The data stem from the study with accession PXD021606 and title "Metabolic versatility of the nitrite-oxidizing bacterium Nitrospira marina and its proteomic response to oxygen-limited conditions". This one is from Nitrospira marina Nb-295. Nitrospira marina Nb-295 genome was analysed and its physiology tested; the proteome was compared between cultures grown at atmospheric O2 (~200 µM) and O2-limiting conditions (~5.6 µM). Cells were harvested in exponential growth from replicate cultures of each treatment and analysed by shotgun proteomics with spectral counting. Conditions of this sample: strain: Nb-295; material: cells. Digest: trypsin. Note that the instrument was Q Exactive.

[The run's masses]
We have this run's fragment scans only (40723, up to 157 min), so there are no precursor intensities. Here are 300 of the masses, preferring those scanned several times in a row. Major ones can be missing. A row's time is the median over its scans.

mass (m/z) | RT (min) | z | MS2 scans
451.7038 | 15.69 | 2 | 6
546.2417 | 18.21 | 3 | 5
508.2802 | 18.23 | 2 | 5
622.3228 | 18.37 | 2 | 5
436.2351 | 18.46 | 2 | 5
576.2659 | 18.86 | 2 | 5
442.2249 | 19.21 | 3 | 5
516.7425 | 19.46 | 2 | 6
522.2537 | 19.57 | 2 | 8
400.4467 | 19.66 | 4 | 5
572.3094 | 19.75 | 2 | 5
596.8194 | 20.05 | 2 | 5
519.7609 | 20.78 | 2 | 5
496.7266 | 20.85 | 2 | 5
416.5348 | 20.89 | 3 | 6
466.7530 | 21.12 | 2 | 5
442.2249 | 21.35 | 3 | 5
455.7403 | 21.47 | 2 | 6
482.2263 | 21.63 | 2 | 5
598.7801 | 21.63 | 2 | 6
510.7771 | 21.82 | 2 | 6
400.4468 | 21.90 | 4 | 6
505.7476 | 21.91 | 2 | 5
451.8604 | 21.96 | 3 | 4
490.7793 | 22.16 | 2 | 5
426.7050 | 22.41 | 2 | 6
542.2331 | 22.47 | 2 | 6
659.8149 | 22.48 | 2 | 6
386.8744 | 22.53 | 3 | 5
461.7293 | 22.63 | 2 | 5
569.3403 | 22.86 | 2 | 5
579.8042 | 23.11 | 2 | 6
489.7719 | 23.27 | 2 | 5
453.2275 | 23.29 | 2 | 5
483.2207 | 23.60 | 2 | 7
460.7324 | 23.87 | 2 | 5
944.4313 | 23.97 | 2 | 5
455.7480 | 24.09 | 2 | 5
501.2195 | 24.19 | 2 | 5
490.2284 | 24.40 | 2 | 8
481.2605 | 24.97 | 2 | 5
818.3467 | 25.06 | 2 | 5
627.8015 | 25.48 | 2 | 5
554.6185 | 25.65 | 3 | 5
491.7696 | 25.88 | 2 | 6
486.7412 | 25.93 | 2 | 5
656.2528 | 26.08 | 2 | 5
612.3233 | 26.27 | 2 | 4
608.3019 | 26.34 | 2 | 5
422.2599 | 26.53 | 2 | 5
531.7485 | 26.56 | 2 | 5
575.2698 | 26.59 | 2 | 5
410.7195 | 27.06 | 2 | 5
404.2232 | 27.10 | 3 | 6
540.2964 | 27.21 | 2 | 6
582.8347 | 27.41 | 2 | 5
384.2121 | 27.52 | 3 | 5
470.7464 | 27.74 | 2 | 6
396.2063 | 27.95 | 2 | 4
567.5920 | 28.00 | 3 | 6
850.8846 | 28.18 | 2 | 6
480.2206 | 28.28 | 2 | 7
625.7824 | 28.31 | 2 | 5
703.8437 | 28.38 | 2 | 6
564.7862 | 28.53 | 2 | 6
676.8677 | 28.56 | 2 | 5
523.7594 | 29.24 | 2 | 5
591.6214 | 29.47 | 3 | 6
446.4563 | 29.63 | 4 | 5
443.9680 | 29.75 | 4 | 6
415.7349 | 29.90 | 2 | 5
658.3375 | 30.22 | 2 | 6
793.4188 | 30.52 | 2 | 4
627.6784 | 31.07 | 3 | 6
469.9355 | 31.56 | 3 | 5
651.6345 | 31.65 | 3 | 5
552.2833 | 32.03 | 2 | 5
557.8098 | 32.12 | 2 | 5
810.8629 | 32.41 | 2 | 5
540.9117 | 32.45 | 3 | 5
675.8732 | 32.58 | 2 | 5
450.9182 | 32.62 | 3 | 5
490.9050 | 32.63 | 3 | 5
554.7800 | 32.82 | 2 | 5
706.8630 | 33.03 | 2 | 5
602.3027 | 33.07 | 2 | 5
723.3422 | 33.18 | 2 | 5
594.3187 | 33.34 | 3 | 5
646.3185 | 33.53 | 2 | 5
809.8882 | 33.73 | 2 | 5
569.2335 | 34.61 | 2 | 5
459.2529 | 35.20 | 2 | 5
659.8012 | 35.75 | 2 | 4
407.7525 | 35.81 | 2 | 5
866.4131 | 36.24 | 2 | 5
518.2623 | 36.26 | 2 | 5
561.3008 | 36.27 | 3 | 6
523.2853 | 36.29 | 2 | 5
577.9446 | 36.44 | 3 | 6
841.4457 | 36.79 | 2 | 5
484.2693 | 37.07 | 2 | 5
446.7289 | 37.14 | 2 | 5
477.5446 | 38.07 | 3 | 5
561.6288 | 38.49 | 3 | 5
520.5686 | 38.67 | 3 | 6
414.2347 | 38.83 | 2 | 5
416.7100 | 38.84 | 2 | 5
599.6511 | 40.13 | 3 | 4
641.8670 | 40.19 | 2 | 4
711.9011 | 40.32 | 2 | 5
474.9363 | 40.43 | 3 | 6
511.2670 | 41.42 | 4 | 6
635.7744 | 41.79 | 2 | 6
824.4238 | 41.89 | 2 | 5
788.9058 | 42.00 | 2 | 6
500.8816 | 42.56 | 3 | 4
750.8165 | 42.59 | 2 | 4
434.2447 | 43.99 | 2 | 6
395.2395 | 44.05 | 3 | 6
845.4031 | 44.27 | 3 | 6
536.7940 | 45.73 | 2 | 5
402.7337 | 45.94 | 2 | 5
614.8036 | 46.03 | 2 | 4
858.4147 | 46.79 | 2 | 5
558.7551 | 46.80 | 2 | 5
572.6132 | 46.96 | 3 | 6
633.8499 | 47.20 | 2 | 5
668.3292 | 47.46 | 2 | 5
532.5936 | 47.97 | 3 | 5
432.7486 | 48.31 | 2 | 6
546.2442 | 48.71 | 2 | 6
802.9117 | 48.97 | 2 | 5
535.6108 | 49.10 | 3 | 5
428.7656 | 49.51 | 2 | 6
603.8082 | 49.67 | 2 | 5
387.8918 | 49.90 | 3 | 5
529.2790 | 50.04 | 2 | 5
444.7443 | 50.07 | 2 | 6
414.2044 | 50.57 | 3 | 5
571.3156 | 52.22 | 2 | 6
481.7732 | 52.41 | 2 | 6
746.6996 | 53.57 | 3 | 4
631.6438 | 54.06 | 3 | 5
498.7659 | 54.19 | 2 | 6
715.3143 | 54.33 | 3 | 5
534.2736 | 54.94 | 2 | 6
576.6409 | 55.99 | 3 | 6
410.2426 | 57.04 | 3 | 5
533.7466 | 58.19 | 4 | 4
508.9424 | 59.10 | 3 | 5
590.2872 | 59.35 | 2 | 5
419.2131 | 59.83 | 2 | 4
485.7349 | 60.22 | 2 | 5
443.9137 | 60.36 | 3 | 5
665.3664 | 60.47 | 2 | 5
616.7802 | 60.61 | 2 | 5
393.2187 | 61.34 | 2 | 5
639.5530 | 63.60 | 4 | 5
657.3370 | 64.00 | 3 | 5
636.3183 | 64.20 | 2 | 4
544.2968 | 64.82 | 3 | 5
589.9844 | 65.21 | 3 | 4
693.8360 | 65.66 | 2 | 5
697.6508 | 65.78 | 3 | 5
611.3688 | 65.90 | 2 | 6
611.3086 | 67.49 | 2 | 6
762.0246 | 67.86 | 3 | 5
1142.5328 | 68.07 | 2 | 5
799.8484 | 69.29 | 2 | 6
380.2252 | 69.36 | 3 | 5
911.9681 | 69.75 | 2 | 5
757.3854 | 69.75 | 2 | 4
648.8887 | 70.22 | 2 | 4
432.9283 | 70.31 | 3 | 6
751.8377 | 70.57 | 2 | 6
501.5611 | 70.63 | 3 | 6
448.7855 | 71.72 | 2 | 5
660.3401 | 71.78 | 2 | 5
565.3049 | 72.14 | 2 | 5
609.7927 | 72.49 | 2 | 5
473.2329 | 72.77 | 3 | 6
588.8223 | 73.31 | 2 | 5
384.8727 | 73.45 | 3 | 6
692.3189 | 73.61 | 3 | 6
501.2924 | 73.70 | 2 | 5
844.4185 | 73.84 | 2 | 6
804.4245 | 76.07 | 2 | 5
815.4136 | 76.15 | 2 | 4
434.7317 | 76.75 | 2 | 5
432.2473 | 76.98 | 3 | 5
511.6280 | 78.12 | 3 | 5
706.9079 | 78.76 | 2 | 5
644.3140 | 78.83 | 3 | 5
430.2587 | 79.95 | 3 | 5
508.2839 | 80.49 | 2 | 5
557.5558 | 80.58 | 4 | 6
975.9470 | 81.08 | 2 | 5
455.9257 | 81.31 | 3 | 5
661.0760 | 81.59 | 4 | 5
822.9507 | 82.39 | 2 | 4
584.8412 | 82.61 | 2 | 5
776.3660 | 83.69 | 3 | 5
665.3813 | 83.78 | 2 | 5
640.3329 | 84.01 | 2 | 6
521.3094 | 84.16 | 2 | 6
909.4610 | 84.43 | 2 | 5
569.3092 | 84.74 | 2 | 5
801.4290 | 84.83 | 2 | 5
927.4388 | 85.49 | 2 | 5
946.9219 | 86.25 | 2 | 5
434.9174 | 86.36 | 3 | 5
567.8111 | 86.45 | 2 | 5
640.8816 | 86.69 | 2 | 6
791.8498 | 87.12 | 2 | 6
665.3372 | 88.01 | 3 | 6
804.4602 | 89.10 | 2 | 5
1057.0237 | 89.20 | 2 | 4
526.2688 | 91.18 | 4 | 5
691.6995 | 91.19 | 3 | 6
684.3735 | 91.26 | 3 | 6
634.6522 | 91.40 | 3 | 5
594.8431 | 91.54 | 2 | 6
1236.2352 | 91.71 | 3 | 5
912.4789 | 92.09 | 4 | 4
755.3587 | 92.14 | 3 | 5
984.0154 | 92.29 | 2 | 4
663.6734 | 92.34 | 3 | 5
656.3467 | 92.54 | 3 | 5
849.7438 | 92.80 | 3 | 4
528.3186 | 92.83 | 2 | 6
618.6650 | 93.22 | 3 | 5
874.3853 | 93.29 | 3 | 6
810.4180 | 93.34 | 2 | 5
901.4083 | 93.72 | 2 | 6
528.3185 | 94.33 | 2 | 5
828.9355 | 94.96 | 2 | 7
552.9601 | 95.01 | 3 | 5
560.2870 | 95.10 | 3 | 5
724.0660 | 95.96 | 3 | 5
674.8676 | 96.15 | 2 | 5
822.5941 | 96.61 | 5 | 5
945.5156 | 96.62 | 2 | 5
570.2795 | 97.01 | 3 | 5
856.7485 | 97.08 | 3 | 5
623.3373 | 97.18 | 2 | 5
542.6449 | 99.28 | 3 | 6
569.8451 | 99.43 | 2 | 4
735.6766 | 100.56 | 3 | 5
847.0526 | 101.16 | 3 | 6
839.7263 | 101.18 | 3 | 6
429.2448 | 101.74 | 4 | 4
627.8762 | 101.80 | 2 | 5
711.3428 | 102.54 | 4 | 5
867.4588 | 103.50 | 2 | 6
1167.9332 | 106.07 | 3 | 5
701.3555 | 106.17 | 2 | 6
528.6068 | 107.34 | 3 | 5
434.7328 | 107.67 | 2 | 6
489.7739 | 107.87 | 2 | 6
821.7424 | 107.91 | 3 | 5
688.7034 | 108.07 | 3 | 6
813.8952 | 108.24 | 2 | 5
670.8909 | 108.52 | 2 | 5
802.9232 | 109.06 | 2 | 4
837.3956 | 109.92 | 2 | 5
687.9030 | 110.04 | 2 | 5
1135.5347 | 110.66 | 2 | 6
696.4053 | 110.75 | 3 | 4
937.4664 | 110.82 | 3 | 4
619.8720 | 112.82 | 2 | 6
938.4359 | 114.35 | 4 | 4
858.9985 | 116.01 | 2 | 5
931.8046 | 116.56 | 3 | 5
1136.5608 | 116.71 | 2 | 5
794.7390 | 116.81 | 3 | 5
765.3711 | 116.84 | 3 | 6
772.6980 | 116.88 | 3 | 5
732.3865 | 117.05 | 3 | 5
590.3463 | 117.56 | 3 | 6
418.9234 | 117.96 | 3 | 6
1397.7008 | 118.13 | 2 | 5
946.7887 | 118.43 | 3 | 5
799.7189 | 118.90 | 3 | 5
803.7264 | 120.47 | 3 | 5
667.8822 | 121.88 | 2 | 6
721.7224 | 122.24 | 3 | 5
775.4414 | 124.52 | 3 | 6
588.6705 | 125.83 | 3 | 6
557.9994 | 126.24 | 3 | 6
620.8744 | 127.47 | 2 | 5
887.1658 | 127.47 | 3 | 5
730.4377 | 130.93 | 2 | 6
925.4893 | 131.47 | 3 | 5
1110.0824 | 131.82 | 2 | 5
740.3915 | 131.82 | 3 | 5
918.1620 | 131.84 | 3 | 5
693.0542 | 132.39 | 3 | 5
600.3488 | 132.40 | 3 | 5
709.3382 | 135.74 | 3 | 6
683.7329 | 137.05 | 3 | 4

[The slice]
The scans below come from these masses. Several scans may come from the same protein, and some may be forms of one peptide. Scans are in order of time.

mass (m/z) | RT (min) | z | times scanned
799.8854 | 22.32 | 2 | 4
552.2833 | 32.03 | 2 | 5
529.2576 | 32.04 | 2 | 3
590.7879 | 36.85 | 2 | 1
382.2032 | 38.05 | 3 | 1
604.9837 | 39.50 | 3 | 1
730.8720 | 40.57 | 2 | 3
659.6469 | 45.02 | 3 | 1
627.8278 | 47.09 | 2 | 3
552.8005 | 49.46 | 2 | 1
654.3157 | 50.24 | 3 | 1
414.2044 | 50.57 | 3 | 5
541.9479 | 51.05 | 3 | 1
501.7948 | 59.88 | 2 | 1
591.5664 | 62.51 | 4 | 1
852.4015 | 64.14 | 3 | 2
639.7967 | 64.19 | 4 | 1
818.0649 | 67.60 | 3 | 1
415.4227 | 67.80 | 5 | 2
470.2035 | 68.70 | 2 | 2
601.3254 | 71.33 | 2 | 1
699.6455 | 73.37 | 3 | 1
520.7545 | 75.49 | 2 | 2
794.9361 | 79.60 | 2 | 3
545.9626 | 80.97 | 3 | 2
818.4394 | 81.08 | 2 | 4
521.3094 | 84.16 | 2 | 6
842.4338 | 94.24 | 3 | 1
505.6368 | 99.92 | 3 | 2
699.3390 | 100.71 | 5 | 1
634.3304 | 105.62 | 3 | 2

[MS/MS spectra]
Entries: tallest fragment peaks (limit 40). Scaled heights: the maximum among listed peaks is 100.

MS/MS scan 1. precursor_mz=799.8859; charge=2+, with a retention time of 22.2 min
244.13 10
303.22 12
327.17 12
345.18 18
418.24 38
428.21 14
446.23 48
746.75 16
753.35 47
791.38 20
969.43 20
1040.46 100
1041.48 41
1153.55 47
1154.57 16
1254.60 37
Match: DKTTYEIM(+15.99)RPESI
Posterior probability: 80%
Protein: 2-isopropylmalate synthase (leuA, A0A0K2G8K3, Nitrospira moscoviensis), if the peptide is right
Peak identities:
- 244.13: b2
- 327.17: b3-H2O
- 345.18: b3
- 428.21: b4-H2O
- 446.23: b4
- 791.38: parent-NH3++
- 1153.55: y9
- 1154.57: b9
- 1254.60: y10

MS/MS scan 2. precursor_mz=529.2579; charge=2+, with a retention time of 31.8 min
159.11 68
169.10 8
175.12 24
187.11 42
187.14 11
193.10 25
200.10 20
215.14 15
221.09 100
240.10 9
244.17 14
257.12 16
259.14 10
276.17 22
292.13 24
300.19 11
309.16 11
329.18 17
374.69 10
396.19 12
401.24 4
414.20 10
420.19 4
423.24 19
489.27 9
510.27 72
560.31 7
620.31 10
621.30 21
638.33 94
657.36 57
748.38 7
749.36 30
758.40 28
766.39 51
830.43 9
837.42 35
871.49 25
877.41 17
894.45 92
Match: YGAQQSFTR
Posterior probability: 99%
Protein: Putative Nitrite oxidoreductase, alpha subunit (NITMOv2_4033, A0A0K2GIJ5, Nitrospira moscoviensis)
Peak identities:
- 175.12: y1
- 193.10: a2
- 200.10: int. AQ
- 221.09: b2
- 257.12: int. QQ
- 259.14: y2-NH3
- 276.17: y2
- 292.13: b3
- 374.69: y6-H2O++
- 420.19: b4
- 423.24: y3
- 510.27: y4
- 620.31: y5-H2O
- 621.30: y5-NH3
- 638.33: y5
- 748.38: y6-H2O
- 749.36: y6-NH3
- 766.39: y6
- 837.42: y7
- 877.41: y8-NH3
- 894.45: y8

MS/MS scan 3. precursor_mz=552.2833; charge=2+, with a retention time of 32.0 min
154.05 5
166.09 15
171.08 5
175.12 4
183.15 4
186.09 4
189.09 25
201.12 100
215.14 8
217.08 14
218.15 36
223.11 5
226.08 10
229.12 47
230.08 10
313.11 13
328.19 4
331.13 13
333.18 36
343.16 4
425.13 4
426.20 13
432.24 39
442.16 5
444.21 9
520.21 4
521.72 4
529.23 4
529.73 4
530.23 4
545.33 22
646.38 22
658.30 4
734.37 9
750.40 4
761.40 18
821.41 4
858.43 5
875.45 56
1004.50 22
Match: VENDTIVDAK
Posterior probability: 99%
Protein: a variant or close relative of Iron-sulfur cluster assembly scaffold protein IscU (iscU, A0ABM8QL31, Nitrospira defluvii)
Peak identities:
- 189.09: int. DT-CO
- 201.12: a2
- 215.14: int. TI
- 217.08: int. DT
- 218.15: y2
- 229.12: b2
- 230.08: int. ND
- 313.11: int. NDT-H2O
- 328.19: int. IVD
- 331.13: int. NDT
- 333.18: y3
- 343.16: b3
- 432.24: y4
- 444.21: int. NDTI
- 545.33: y5
- 646.38: y6
- 761.40: y7
- 858.43: y8-NH3
- 875.45: y8
- 1004.50: y9

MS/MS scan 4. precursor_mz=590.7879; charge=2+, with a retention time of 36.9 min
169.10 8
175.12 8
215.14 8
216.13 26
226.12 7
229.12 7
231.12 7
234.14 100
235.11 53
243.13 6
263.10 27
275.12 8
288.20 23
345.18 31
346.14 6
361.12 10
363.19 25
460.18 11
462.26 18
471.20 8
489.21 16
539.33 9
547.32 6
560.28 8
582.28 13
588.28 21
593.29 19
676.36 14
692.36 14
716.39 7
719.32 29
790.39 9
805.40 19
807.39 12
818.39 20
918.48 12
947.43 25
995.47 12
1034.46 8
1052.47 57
Match: SEKGWMVMGR
Posterior probability: 85%
Protein: a variant or close relative of Putative Nitrite oxidoreductase, alpha subunit (NITMOv2_4033, A0A0K2GIJ5, Nitrospira moscoviensis)
Peak identities:
- 175.12: y1
- 345.18: b3
- 363.19: y3
- 462.26: y4
- 560.28: a5
- 582.28: parent-NH3++
- 588.28: b5
- 593.29: y5
- 719.32: b6
- 790.39: a7
- 818.39: b7

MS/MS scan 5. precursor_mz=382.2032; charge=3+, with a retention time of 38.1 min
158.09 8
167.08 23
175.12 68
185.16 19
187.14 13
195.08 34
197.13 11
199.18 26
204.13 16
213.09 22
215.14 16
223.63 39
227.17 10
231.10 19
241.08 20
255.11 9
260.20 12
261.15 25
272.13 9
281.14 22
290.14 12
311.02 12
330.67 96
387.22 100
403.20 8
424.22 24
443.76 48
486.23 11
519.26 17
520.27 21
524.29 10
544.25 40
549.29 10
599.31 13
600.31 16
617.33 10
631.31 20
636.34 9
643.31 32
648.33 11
Match: EELLVDRDR
Posterior probability: 99%
Protein: Transcription termination factor Rho (rho, A0A0K2G8R5, Nitrospira moscoviensis)
Peak identities:
- 158.09: y1-NH3
- 175.12: y1
- 199.18: int. LL-CO
- 223.63: y3++
- 227.17: int. LL
- 231.10: a2
- 241.08: b2-H2O
- 272.13: y2-H2O
- 281.14: y4++
- 290.14: y2
- 330.67: y5++
- 387.22: y6++
- 443.76: y7++
- 486.23: int. VDRD
- 544.25: y4-NH3
- 643.31: y5-NH3

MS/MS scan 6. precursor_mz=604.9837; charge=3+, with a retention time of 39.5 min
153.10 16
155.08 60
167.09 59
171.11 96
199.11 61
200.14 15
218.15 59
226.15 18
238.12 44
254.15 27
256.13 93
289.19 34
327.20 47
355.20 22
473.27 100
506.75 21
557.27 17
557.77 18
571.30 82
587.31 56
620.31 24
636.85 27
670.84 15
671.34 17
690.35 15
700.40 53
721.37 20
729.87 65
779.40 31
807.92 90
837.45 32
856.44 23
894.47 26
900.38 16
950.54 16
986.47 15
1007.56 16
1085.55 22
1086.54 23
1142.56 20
Match: TPGVGEHQLHINP(+15.99)QAAK
Posterior probability: 25%
Runners-up: TPGVGEHQLH(+15.99)INPQAAK, 25%; TPGVGEHQIH(+15.99)INPQAAK, 25%
Protein: Putative Nitrite oxidoreductase, alpha subunit (NITMOv2_4033, A0A0K2GIJ5, Nitrospira moscoviensis), if the peptide is right
Peak identities (best match):
- 155.08: int. PG
- 171.11: a2
- 199.11: b2
- 200.14: y2-H2O
- 218.15: y2
- 238.12: b3-H2O
- 254.15: int. PGV
- 256.13: b3
- 289.19: y3
- 327.20: a4
- 355.20: b4
- 571.30: y16+++
- 636.85: y11++
- 690.35: b13-NH3++
- 721.37: y13-NH3++
- 729.87: y13++
- 779.40: y14++
- 807.92: y15++
- 856.44: y16++
- 894.47: y8
- 1007.56: y9

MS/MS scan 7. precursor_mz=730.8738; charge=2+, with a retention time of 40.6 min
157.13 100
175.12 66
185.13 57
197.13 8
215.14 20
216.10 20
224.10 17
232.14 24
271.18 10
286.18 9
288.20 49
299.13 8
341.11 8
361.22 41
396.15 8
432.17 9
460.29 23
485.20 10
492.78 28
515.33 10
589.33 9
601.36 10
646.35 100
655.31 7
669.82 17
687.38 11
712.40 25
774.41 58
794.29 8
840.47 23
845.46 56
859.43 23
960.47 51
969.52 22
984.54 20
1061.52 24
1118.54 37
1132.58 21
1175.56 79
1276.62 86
Match: AITGGTDAQGEVSVR
Posterior probability: 99%
Protein: 2-isopropylmalate synthase (leuA, A0A0K2G8K3, Nitrospira moscoviensis)
Peak identities:
- 157.13: a2
- 175.12: y1
- 185.13: b2
- 197.13: int. IT-H2O
- 215.14: int. IT
- 216.10: int. TGG
- 286.18: b3
- 361.22: y3
- 460.29: y4
- 589.33: y5
- 646.35: y6
- 774.41: y7
- 845.46: y8
- 960.47: y9
- 1061.52: y10
- 1118.54: y11
- 1175.56: y12
- 1276.62: y13

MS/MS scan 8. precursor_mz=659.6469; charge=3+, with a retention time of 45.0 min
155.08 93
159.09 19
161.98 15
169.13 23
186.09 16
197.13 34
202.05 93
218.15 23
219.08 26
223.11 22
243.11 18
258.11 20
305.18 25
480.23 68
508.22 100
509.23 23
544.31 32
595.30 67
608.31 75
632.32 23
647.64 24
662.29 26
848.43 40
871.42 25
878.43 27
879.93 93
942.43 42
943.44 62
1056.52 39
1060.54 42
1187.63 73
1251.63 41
Match: AM(+15.99)GGQQHPVLGNYGVM(+15.99)SAK
Posterior probability: 90%
Protein: Ubiquinol oxidase (Electrogenic, proton-motive force generating) (NSPZN2_160044, A0ABN7LFD5, Nitrospira defluvii)
Peak identities:
- 155.08: b2-CH4SO
- 218.15: y2
- 219.08: b2
- 243.11: int. GGQ
- 305.18: y3
- 544.31: y6-CH4SO
- 608.31: y6
- 662.29: b7-CH4SO
- 871.42: y17-NH3++
- 878.43: y9-CH4SO
- 879.93: y17++
- 942.43: y9
- 1251.63: y12

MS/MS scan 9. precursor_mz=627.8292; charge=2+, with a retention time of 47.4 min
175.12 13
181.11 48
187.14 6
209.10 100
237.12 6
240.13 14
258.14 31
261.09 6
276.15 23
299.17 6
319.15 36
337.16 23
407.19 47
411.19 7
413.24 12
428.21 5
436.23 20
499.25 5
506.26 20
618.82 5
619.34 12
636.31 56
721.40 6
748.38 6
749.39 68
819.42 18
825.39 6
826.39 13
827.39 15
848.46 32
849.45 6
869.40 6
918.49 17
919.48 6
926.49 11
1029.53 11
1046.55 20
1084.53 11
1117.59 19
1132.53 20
Match: HAQVAEMVLEK
Posterior probability: 99%
Protein: Transcription termination factor Rho (rho, A0A0K2G8R5, Nitrospira moscoviensis)
Peak identities:
- 181.11: a2
- 209.10: b2
- 258.14: y2-H2O
- 261.09: int. EM
- 276.15: y2
- 299.17: int. AQV
- 319.15: b3-H2O
- 337.16: b3
- 428.21: int. QVAE
- 436.23: b4
- 618.82: parent-H2O++
- 619.34: y5
- 636.31: b6
- 748.38: y6
- 819.42: y7
- 918.49: y8
- 1029.53: y9-NH3
- 1046.55: y9
- 1117.59: y10

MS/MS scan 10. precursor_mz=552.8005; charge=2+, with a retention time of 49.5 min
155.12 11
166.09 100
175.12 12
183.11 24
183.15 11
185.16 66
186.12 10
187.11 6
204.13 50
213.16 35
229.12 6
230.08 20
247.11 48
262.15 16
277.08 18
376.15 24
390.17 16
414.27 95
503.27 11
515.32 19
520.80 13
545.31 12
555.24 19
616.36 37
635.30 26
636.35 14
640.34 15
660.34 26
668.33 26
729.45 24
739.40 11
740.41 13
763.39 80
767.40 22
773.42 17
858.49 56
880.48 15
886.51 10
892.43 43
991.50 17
Match: unidentified

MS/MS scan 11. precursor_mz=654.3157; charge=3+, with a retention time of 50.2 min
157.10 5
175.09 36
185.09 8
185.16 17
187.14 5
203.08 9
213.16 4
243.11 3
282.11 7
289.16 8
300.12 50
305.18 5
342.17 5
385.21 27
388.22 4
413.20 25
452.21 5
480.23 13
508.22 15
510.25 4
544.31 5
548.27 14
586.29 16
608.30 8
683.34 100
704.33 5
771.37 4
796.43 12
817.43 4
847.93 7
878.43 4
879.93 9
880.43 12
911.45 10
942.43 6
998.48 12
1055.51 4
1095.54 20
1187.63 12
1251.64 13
Against scan 8, the neutral mass is about 15.99 Da lighter. Recurring here: that scan's y3, y6, y9, y12 and y17++. Shifted by that mass: scan 8's b2 to 203.08.
Match: AMGGQQHPVLGNYGVM(+15.99)SAK
Posterior probability: 90%
Protein: Ubiquinol oxidase (Electrogenic, proton-motive force generating) (NSPZN2_160044, A0ABN7LFD5, Nitrospira defluvii)
Peak identities:
- 175.09: a2
- 203.08: b2
- 305.18: y3
- 388.22: y4-CH4SO
- 452.21: y4
- 510.25: b10++
- 544.31: y6-CH4SO
- 608.30: y6
- 771.37: y7
- 847.93: y17-CH4SO++
- 878.43: y9-CH4SO
- 879.93: y17++
- 880.43: y17++ isotope
- 942.43: y9
- 1055.51: y10
- 1187.63: y12-CH4SO
- 1251.64: y12

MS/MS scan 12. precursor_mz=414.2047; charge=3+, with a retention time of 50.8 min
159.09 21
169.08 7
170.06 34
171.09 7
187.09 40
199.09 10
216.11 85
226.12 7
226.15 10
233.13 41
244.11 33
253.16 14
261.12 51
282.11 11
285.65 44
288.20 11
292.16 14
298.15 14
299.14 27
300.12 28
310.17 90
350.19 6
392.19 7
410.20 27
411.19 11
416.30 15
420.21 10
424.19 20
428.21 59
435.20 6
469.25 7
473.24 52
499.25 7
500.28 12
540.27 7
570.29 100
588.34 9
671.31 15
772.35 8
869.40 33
Match: GWKPSDPYYK
Posterior probability: 99%
Protein: Putative Nitrite oxidoreductase, alpha subunit (NITMOv2_4033, A0A0K2GIJ5, Nitrospira moscoviensis)
Peak identities:
- 159.09: imm. W
- 216.11: a2
- 226.15: int. KP
- 233.13: int. PY-CO
- 244.11: b2
- 261.12: int. PY
- 282.11: int. PSD-H2O
- 285.65: y4++
- 292.16: y2-H2O
- 300.12: int. PSD
- 310.17: y2
- 424.19: int. PYY
- 428.21: int. KPSD
- 435.20: y7++
- 469.25: b4
- 473.24: y3
- 499.25: y8++
- 570.29: y4
- 671.31: b6
- 772.35: y6
- 869.40: y7

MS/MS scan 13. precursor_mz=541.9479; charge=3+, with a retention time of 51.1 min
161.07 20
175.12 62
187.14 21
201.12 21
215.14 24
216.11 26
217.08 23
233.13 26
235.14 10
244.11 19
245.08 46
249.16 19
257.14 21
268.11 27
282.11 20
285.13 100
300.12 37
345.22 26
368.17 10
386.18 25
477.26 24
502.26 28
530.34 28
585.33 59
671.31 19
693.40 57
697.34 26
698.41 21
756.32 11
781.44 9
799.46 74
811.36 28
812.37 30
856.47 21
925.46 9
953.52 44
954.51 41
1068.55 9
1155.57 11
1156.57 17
Relative to scan 12, the neutral mass is about 383.23 Da heavier. The peaks in common include that scan's b2 and b6. Shifted by that mass, divided by the ion's charge: that scan's y2 to 693.40 (y5 here), y3 to 856.47 (y6 here), y4 to 953.52 (y7 here), y4++ to 477.26 (y7++ here), y6 to 1155.57 (y9 here).
Match: GWKPSDPYYK(+57.02)VAR
Posterior probability: 90%
Protein: Putative Nitrite oxidoreductase, alpha subunit (NITMOv2_4033, A0A0K2GIJ5, Nitrospira moscoviensis)
Peak identities:
- 175.12: y1
- 216.11: a2
- 244.11: b2
- 282.11: int. PSD-H2O
- 300.12: int. PSD
- 345.22: y3
- 477.26: y7++
- 530.34: y4
- 671.31: b6
- 693.40: y5
- 856.47: y6
- 953.52: y7
- 1068.55: y8
- 1155.57: y9

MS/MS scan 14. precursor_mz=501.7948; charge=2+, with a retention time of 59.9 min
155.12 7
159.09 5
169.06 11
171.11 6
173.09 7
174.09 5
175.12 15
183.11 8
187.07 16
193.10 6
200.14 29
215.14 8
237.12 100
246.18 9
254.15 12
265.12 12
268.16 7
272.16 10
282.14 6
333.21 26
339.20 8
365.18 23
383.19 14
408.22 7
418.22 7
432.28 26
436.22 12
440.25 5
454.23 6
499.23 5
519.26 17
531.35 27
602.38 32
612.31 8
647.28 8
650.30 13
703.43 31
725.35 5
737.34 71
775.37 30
Match: EGLTAVVSVK
Posterior probability: 99%
Protein: DNA gyrase subunit B (gyrB, A0A0K2G792, Nitrospira moscoviensis)
Peak identities:
- 169.06: b2-H2O
- 187.07: b2
- 246.18: y2
- 272.16: a3
- 282.14: b3-H2O
- 333.21: y3
- 383.19: b4-H2O
- 432.28: y4
- 454.23: b5-H2O
- 531.35: y5
- 602.38: y6
- 703.43: y7

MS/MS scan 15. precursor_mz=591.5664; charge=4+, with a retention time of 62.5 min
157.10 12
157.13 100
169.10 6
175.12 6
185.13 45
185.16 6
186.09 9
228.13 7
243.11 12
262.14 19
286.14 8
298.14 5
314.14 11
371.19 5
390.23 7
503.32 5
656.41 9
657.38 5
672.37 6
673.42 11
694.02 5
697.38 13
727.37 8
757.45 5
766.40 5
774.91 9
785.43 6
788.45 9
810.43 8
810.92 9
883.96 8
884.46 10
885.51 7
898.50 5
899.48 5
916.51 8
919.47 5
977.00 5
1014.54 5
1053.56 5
Match: AIVGANAFAHTSGIHQDGLLKDK
Posterior probability: 99%
Protein: 2-isopropylmalate synthase (leuA, A0A0K2G8K3, Nitrospira moscoviensis)
Peak identities:
- 157.10: int. VG
- 157.13: a2
- 185.13: b2
- 186.09: int. AN
- 228.13: int. VGA
- 243.11: int. GAN
- 262.14: y2
- 314.14: int. GANA
- 390.23: y3
- 503.32: y4
- 673.42: y6
- 694.02: y20+++
- 727.37: b8-NH3
- 766.40: y14-NH3++
- 774.91: y14++
- 788.45: y7
- 810.43: y15++
- 883.96: y16++
- 884.46: y16++ isotope
- 898.50: y8-H2O
- 899.48: y8-NH3
- 916.51: y8

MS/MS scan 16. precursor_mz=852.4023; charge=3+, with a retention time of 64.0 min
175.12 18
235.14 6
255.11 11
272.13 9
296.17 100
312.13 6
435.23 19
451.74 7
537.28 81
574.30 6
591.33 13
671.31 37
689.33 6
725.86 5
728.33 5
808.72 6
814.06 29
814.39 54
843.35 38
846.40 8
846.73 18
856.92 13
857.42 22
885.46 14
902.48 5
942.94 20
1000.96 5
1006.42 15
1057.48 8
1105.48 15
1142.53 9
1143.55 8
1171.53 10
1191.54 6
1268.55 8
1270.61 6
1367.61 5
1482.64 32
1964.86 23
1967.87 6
Match: DRGINDGDYVYVDGNPVDRPYR
Posterior probability: 99%
Protein: Putative Nitrite oxidoreductase, alpha subunit (NITMOv2_4033, A0A0K2GIJ5, Nitrospira moscoviensis)
Peak identities:
- 175.12: y1
- 255.11: b2-NH3
- 272.13: b2
- 296.17: y4++
- 312.13: b3-NH3
- 435.23: y3
- 451.74: y7++
- 537.28: y9++
- 574.30: y4-NH3
- 591.33: y4
- 671.31: b6
- 689.33: y5-NH3
- 725.86: y12++
- 728.33: b7
- 814.06: y21+++
- 814.39: y21+++ isotope
- 843.35: b8
- 846.40: parent-H2O+++
- 846.73: parent-NH3+++
- 856.92: y14++
- 857.42: y14++ isotope
- 885.46: y7-NH3
- 902.48: y7
- 942.94: y16++
- 1006.42: b9
- 1057.48: y18++
- 1105.48: b10
- 1142.53: y20++
- 1171.53: y10-NH3
- 1268.55: b11
- 1270.61: y11-NH3
- 1367.61: b12
- 1482.64: b13
- 1964.86: b18

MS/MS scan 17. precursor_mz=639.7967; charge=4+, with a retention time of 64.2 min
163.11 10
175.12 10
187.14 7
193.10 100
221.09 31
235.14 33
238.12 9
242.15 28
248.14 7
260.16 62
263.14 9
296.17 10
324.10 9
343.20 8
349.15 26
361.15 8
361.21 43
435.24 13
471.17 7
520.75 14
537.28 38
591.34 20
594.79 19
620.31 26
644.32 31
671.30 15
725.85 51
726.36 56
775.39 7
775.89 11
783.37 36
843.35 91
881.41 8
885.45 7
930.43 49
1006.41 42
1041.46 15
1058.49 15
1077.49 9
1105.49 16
Match: DRGINDGDYVYVDGNPVDRPYR selected as M+1
Posterior probability: 85%
Protein: Putative Nitrite oxidoreductase, alpha subunit (NITMOv2_4033, A0A0K2GIJ5, Nitrospira moscoviensis)
Peak identities:
- 175.12: y1
- 296.17: y4++
- 435.24: y3
- 537.28: y9++
- 591.34: y4
- 594.79: y10++
- 644.32: y11++
- 671.30: b6
- 725.85: y12++
- 726.36: y12++ isotope
- 775.39: y13++
- 775.89: y13++ isotope
- 843.35: b8
- 885.45: y7-NH3
- 1006.41: b9
- 1077.49: a10
- 1105.49: b10

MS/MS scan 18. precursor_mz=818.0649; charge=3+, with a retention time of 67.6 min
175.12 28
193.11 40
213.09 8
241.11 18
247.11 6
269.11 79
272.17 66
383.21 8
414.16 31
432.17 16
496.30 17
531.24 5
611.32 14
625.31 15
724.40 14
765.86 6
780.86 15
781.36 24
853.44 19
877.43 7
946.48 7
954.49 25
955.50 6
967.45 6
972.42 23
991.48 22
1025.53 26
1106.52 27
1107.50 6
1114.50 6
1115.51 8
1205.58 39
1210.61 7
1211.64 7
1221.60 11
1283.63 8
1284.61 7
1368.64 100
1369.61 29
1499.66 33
Match: VM(+15.99)IHQPMGGFQGQATEIDIHAR
Posterior probability: 99%
Protein: ATP-dependent Clp protease proteolytic subunit (clpP, D8P9Y3, Nitrospira defluvii)
Peak identities:
- 175.12: y1
- 247.11: b2
- 383.21: y3
- 496.30: y4
- 611.32: y5
- 625.31: b5
- 724.40: y6
- 853.44: y7
- 954.49: y8
- 967.45: b9
- 1025.53: y9
- 1114.50: b10
- 1115.51: b10 isotope
- 1210.61: y11

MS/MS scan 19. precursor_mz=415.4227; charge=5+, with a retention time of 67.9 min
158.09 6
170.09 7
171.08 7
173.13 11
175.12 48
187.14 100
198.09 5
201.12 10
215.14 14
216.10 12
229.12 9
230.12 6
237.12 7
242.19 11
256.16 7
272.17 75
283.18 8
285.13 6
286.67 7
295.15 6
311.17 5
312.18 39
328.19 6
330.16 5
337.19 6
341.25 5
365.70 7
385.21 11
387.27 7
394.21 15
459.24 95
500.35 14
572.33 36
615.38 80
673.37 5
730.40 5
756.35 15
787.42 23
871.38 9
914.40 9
Match: no peptide assigned

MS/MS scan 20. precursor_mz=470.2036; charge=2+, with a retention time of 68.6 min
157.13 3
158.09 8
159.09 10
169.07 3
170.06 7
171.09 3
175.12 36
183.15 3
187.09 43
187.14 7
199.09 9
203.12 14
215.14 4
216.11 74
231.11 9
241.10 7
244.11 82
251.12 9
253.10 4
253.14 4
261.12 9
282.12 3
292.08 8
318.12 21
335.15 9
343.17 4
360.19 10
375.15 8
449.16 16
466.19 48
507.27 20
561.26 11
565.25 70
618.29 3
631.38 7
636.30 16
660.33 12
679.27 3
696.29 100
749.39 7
Match: GWMVMC(+57.02)R
Posterior probability: 95%
Protein: a variant or close relative of Putative Nitrite oxidoreductase, alpha subunit (NITMOv2_4033, A0A0K2GIJ5, Nitrospira moscoviensis)
Peak identities:
- 158.09: y1-NH3
- 159.09: imm. W
- 175.12: y1
- 203.12: int. MV-CO
- 216.11: a2
- 231.11: int. MV
- 244.11: b2
- 292.08: int. MC(+57.02)
- 318.12: y2-NH3
- 335.15: y2
- 375.15: b3
- 449.16: y3-NH3
- 466.19: y3
- 565.25: y4
- 679.27: y5-NH3
- 696.29: y5

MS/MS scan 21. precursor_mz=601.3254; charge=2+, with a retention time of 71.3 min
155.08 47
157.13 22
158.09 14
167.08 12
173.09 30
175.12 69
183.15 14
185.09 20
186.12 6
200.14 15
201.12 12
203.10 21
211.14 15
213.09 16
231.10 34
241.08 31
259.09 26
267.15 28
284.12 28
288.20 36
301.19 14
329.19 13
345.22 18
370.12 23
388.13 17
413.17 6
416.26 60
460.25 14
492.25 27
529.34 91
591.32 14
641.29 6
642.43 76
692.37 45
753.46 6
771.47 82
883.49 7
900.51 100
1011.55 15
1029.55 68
Match: ETAEKNLAAVR
Posterior probability: 90%
Protein: Uncharacterized protein (NITMOv2_1976, A0A0K2GBR5, Nitrospira moscoviensis)
Peak identities:
- 155.08: int. TA-H2O
- 158.09: y1-NH3
- 173.09: int. TA
- 175.12: y1
- 203.10: a2
- 213.09: b2-H2O
- 231.10: b2
- 284.12: b3-H2O
- 345.22: y3
- 413.17: b4-H2O
- 416.26: y4
- 529.34: y5
- 883.49: y8-NH3
- 900.51: y8

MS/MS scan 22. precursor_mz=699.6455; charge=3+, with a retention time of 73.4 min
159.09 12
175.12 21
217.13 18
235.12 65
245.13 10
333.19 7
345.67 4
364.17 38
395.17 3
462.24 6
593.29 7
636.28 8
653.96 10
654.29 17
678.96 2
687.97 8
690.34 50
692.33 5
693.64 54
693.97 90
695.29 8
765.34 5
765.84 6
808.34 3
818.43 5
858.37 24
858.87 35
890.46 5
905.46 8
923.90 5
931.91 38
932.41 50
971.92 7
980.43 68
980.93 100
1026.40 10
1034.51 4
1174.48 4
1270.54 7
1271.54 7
Match: HPFWEETNESKPMWTR + a sodium ion in place of a proton (+21.982 Da) (site open)
Posterior probability: 90%
Protein: Putative Nitrite oxidoreductase, alpha subunit (NITMOv2_4033, A0A0K2GIJ5, Nitrospira moscoviensis)
Peak identities:
- 159.09: imm. W
- 175.12: y1
- 217.13: int. PF-CO
- 235.12: b2
- 245.13: int. PF
- 345.67: y5++
- 364.17: b3-H2O
- 462.24: y3
- 593.29: y4
- 653.96: y15+++
- 654.29: y15+++ isotope
- 690.34: y5
- 693.64: parent-H2O+++
- 693.97: parent-NH3+++
- 695.29: b11-H2O++
- 765.34: y12++
- 765.84: y12++ isotope
- 818.43: y6
- 858.37: y13++
- 858.87: y13++ isotope
- 905.46: y7
- 931.91: y14++
- 932.41: y14++ isotope
- 971.92: y15-NH3++
- 980.43: y15++
- 980.93: y15++ isotope
- 1034.51: y8

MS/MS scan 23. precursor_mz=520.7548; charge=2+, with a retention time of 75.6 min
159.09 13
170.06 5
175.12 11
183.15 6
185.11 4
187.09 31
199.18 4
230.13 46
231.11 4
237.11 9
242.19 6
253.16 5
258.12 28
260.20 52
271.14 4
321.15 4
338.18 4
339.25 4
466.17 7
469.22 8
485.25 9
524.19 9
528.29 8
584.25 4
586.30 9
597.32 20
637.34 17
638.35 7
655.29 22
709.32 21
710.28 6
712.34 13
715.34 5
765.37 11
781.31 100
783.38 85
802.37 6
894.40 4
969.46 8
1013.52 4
Match: AWADSLDLK plus a sodium ion in place of a proton (+21.982 Da), site not determined
Posterior probability: 90%
Protein: Peroxiredoxin (bcp2, A0A0K2GIB3, Nitrospira moscoviensis)
Peak identities:
- 159.09: imm. W
- 230.13: a2
- 242.19: y2-H2O
- 258.12: b2
- 260.20: y2
- 466.17: b4
- 712.34: y6
- 765.37: y7-H2O
- 781.31: b7
- 783.38: y7
- 894.40: b8
- 969.46: y8

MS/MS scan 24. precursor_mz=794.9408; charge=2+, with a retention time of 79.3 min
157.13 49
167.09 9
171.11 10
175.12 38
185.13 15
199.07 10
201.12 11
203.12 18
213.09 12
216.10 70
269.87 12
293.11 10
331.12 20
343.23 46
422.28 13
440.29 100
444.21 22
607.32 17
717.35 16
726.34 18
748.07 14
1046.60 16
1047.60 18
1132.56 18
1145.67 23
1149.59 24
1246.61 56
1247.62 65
Match: NTDIVHELNLPPVK
Posterior probability: 90%
Protein: Iron-sulfur cluster assembly scaffold protein IscU (iscU, A0ABM8QL31, Nitrospira defluvii)
Peak identities:
- 199.07: b2-NH3
- 216.10: b2
- 331.12: b3
- 343.23: y3
- 422.28: y4-H2O
- 440.29: y4
- 444.21: b4
- 1046.60: y9
- 1047.60: y9 isotope
- 1132.56: b10-NH3
- 1145.67: y10
- 1149.59: b10

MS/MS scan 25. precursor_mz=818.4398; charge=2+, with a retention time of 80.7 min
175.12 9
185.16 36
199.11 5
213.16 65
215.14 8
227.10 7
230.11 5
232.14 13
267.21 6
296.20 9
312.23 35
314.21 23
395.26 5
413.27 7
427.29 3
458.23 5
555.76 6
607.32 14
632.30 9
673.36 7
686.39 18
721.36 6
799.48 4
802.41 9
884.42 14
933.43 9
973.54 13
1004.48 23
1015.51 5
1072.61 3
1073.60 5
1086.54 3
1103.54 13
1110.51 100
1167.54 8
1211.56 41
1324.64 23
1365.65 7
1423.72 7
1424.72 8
Match: IVVITPEYNPTAYR
Posterior probability: 99%
Protein: a variant or close relative of Putative Nitrite oxidoreductase, alpha subunit (NITMOv2_4033, A0A0K2GIJ5, Nitrospira moscoviensis)
Peak identities:
- 175.12: y1
- 185.16: a2
- 199.11: int. TP
- 213.16: b2
- 215.14: int. IT
- 227.10: int. PE
- 296.20: int. VIT-H2O
- 312.23: b3
- 314.21: int. VIT
- 413.27: int. VVIT
- 555.76: y9++
- 607.32: y5
- 721.36: y6
- 884.42: y7
- 1110.51: y9
- 1211.56: y10
- 1324.64: y11
- 1423.72: y12
- 1424.72: y12 isotope

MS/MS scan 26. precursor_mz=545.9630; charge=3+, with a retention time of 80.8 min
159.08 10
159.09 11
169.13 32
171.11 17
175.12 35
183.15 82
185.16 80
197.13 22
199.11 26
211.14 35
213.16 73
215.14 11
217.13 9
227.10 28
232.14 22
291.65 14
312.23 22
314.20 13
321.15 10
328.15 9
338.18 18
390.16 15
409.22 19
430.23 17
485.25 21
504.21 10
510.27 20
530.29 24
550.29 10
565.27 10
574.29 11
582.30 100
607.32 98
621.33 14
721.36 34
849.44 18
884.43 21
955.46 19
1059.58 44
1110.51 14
Same neutral mass as scan 25, at another charge and at about the same time. Shared peaks include scan 25's b2, b3, y1, y5, y6, y7 and y9.
Match: IVVITPEYNPTAYR
Posterior probability: 99%
Protein: a variant or close relative of Putative Nitrite oxidoreductase, alpha subunit (NITMOv2_4033, A0A0K2GIJ5, Nitrospira moscoviensis)
Peak identities:
- 171.11: int. TP-CO
- 175.12: y1
- 185.16: a2
- 197.13: int. IT-H2O
- 199.11: int. TP
- 213.16: b2
- 215.14: int. IT
- 227.10: int. PE
- 312.23: b3
- 314.20: int. VIT
- 321.15: y2-NH3
- 328.15: int. TPE
- 338.18: y2
- 390.16: int. PEY
- 409.22: y3
- 504.21: int. PEYN
- 510.27: y4
- 607.32: y5
- 721.36: y6
- 884.43: y7
- 1110.51: y9

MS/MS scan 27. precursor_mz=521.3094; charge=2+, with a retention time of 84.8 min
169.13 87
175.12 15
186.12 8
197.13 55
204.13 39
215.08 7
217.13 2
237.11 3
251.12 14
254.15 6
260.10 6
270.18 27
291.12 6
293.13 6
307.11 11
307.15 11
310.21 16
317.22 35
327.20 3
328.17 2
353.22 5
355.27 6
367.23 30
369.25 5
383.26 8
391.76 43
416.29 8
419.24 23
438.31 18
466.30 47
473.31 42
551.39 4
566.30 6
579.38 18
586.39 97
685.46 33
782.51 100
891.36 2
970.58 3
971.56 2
Match: AGMPVLGIVGK
Posterior probability: 98%
Protein: Putative Nitrite oxidoreductase, alpha subunit (NITMOv2_4033, A0A0K2GIJ5, Nitrospira moscoviensis)
Peak identities:
- 169.13: int. PV-CO
- 186.12: y2-H2O
- 197.13: int. PV
- 204.13: y2
- 260.10: b3
- 270.18: int. VLG
- 310.21: int. PVL
- 327.20: int. GIVG
- 328.17: int. MPV
- 367.23: int. PVLG
- 383.26: int. VLGI
- 391.76: y8++
- 416.29: y4
- 473.31: y5
- 579.38: int. PVLGIV
- 586.39: y6
- 685.46: y7
- 782.51: y8

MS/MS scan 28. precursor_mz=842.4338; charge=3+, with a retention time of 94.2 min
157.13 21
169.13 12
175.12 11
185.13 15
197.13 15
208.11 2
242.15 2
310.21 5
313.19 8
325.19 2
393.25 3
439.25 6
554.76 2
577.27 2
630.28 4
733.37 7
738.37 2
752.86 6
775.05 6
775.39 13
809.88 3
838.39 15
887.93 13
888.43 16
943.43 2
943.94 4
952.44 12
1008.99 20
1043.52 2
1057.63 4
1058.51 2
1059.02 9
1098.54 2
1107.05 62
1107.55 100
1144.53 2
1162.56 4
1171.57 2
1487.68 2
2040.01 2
Match: ALQPVIEVGNPLGEYPDRSWER
Posterior probability: 99%
Protein: a variant or close relative of Putative Nitrite oxidoreductase, alpha subunit (NITMOv2_4033, A0A0K2GIJ5, Nitrospira moscoviensis)
Peak identities:
- 157.13: a2
- 169.13: int. PV-CO
- 175.12: y1
- 185.13: b2
- 197.13: int. PV
- 242.15: int. LQ
- 310.21: int. PVI
- 313.19: b3
- 325.19: int. QPV
- 439.25: int. PVIE
- 554.76: y8++
- 577.27: y4
- 733.37: y5
- 738.37: y19+++
- 752.86: y12++
- 809.88: y13++
- 838.39: y14++
- 887.93: y15++
- 888.43: y15++ isotope
- 943.43: y16-H2O++
- 943.94: y16-NH3++
- 952.44: y16++
- 1008.99: y17++
- 1058.51: y18++
- 1098.54: y19-NH3++
- 1107.05: y19++
- 1107.55: y19++ isotope
- 1162.56: y20-NH3++
- 1487.68: y12-NH3

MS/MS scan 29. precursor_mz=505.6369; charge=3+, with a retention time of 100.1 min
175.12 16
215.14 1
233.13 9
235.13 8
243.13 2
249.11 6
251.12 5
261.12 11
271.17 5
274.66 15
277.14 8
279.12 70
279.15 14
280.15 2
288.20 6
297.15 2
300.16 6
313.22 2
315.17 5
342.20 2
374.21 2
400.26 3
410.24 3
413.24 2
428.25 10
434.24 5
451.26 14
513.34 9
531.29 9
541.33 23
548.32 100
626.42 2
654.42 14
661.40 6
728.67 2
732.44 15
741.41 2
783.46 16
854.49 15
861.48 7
Match: KAD(+14.02)VLIEALPYIR
Posterior probability: 50%
Runners-up: K(+14.02)ADVLIEALPYIR, 15%
Protein: Acetylglutamate kinase (argB, A0ABM8QNJ8, Nitrospira defluvii), if the peptide is right
Peak identities (best match):
- 175.12: y1
- 215.14: int. IE-CO
- 233.13: int. PY-CO
- 243.13: int. IE
- 261.12: int. PY
- 274.66: y4++
- 288.20: y2
- 300.16: int. AD(+14.02)V
- 342.20: int. D(+14.02)VL
- 374.21: int. LPY
- 400.26: a4
- 410.24: b4-H2O
- 413.24: int. AD(+14.02)VL
- 428.25: b4
- 434.24: y3-NH3
- 451.26: y3
- 513.34: a5
- 531.29: y4-NH3
- 541.33: b5
- 548.32: y4
- 626.42: a6
- 654.42: b6
- 661.40: y5
- 732.44: y6
- 783.46: b7
- 854.49: b8
- 861.48: y7

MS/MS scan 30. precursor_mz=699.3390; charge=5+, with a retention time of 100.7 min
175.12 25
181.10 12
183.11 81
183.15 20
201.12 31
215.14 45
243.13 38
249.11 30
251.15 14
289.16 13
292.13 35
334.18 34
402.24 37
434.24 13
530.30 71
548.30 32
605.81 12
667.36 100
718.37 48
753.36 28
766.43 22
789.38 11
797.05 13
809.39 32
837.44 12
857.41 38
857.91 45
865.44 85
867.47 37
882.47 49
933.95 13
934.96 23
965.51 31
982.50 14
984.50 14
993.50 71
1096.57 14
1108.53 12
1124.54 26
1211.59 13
Match: EIDVM(+15.99)PIYQMYQVHLQDYDLDTVHQINR
Posterior probability: 70%
Runners-up: EIDVMPIYQM(+15.99)YQVHLQDYDLDTVHQINR, 20%
Protein: a variant or close relative of Putative Nitrite oxidoreductase, alpha subunit (NITMOv2_4033, A0A0K2GIJ5, Nitrospira moscoviensis)
Peak identities (best match):
- 175.12: y1
- 183.11: int. TV-H2O
- 201.12: int. TV
- 215.14: a2
- 243.13: b2
- 251.15: int. HL
- 289.16: y2
- 292.13: int. YQ
- 334.18: y5++
- 402.24: y3
- 434.24: y7++
- 530.30: y4
- 548.30: y9++
- 605.81: y10++
- 667.36: y5
- 766.43: y6
- 867.47: y7
- 933.95: y15++
- 982.50: y8

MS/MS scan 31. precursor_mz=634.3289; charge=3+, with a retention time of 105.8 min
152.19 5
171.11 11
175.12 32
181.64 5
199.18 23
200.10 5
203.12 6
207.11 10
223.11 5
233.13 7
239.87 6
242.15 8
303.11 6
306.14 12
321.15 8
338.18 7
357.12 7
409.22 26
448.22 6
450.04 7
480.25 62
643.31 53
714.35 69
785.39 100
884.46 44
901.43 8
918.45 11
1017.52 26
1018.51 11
Match: ILGNMAFGGGVVAAYAAYR
Posterior probability: 99%
Protein: Ubiquinol oxidase (Electrogenic, proton-motive force generating) (NSPZN2_160044, A0ABN7LFD5, Nitrospira defluvii)
Peak identities:
- 171.11: int. LG
- 175.12: y1
- 199.18: a2
- 242.15: int. VAA
- 303.11: int. GNM
- 306.14: int. AAY
- 321.15: y2-NH3
- 338.18: y2
- 409.22: y3
- 480.25: y4
- 643.31: y5
- 714.35: y6
- 785.39: y7
- 884.46: y8
- 901.43: b10-NH3
- 918.45: b10
- 1017.52: b11

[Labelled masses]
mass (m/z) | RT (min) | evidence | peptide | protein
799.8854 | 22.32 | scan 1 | DKTTYEIM(+15.99)RPESI (uncertain) | leuA, if the peptide is right
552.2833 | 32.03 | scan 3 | VENDTIVDAK | a variant or close relative of iscU
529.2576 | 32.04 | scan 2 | YGAQQSFTR | Putative Nitrite oxidoreductase, alpha subunit (A0A0K2GIJ5)
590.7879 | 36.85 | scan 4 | SEKGWMVMGR | a variant or close relative of Putative Nitrite oxidoreductase, alpha subunit (A0A0K2GIJ5)
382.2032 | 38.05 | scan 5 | EELLVDRDR | rho
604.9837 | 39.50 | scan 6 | TPGVGEHQLHINP(+15.99)QAAK (only a guess) | Putative Nitrite oxidoreductase, alpha subunit (A0A0K2GIJ5), if the peptide is right
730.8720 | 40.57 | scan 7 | AITGGTDAQGEVSVR | leuA
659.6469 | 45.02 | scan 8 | AM(+15.99)GGQQHPVLGNYGVM(+15.99)SAK | Ubiquinol oxidase (Electrogenic, proton-motive force generating) (A0ABN7LFD5)
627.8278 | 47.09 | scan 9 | HAQVAEMVLEK | rho
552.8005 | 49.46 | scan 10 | no label | -
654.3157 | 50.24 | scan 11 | AMGGQQHPVLGNYGVM(+15.99)SAK | Ubiquinol oxidase (Electrogenic, proton-motive force generating) (A0ABN7LFD5)
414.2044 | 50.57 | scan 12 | GWKPSDPYYK | Putative Nitrite oxidoreductase, alpha subunit (A0A0K2GIJ5)
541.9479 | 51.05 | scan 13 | GWKPSDPYYK(+57.02)VAR | Putative Nitrite oxidoreductase, alpha subunit (A0A0K2GIJ5)
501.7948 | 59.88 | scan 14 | EGLTAVVSVK | gyrB
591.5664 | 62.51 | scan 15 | AIVGANAFAHTSGIHQDGLLKDK | leuA
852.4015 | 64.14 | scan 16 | DRGINDGDYVYVDGNPVDRPYR | Putative Nitrite oxidoreductase, alpha subunit (A0A0K2GIJ5)
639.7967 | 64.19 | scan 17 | DRGINDGDYVYVDGNPVDRPYR selected as M+1 | Putative Nitrite oxidoreductase, alpha subunit (A0A0K2GIJ5)
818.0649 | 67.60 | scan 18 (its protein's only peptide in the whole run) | VM(+15.99)IHQPMGGFQGQATEIDIHAR | clpP (rests on one peptide)
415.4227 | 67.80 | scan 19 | no label | -
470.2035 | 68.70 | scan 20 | GWMVMC(+57.02)R | a variant or close relative of Putative Nitrite oxidoreductase, alpha subunit (A0A0K2GIJ5)
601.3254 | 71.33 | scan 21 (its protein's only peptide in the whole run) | ETAEKNLAAVR | Uncharacterized protein (A0A0K2GBR5) (rests on one peptide)
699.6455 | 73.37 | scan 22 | HPFWEETNESKPMWTR with a sodium ion in place of a proton (+21.982 Da); the site is not settled | Putative Nitrite oxidoreductase, alpha subunit (A0A0K2GIJ5)
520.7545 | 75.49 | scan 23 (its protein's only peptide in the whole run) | AWADSLDLK and a sodium ion in place of a proton (+21.982 Da), position not fixed by the fragments | bcp2 (rests on one peptide)
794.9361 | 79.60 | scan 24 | NTDIVHELNLPPVK | iscU
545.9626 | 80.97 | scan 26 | IVVITPEYNPTAYR | a variant or close relative of Putative Nitrite oxidoreductase, alpha subunit (A0A0K2GIJ5)
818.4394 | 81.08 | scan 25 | IVVITPEYNPTAYR | a variant or close relative of Putative Nitrite oxidoreductase, alpha subunit (A0A0K2GIJ5)
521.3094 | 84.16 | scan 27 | AGMPVLGIVGK | Putative Nitrite oxidoreductase, alpha subunit (A0A0K2GIJ5)
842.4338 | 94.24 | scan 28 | ALQPVIEVGNPLGEYPDRSWER | a variant or close relative of Putative Nitrite oxidoreductase, alpha subunit (A0A0K2GIJ5)
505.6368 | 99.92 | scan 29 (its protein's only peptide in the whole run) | KAD(+14.02)VLIEALPYIR (uncertain) | argB, if the peptide is right (rests on one peptide)
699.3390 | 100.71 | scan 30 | EIDVM(+15.99)PIYQMYQVHLQDYDLDTVHQINR (site uncertain) | a variant or close relative of Putative Nitrite oxidoreductase, alpha subunit (A0A0K2GIJ5)
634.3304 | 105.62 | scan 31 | ILGNMAFGGGVVAAYAAYR | Ubiquinol oxidase (Electrogenic, proton-motive force generating) (A0ABN7LFD5)

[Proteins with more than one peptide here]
- Scans 2, 4, 12, 13, 16, 17, 20, 22, 25, 26, 27, 28 and 30: 11 peptides of Putative Nitrite oxidoreductase, alpha subunit (NITMOv2_4033, A0A0K2GIJ5, Nitrospira moscoviensis) or of its close relatives. Scan 6 may belong here too.
- Scans 3 and 24: 2 peptides of Iron-sulfur cluster assembly scaffold protein IscU (iscU, A0ABM8QL31, Nitrospira defluvii) or of its close relatives.
- Scans 5 and 9: 2 peptides of Transcription termination factor Rho (rho, A0A0K2G8R5, Nitrospira moscoviensis). These scans cover residues 244-254 and 373-381 of its 423 residues.
- Scans 7 and 15: 2 peptides of 2-isopropylmalate synthase (leuA, A0A0K2G8K3, Nitrospira moscoviensis). These scans cover residues 286-308 and 452-466 of its 514 residues. Scan 1 may belong here too.
- Scans 8, 11 and 31: 2 peptides of Ubiquinol oxidase (Electrogenic, proton-motive force generating) (NSPZN2_160044, A0ABN7LFD5, Nitrospira defluvii). These scans cover residues 272-290 and 416-434 of its 639 residues.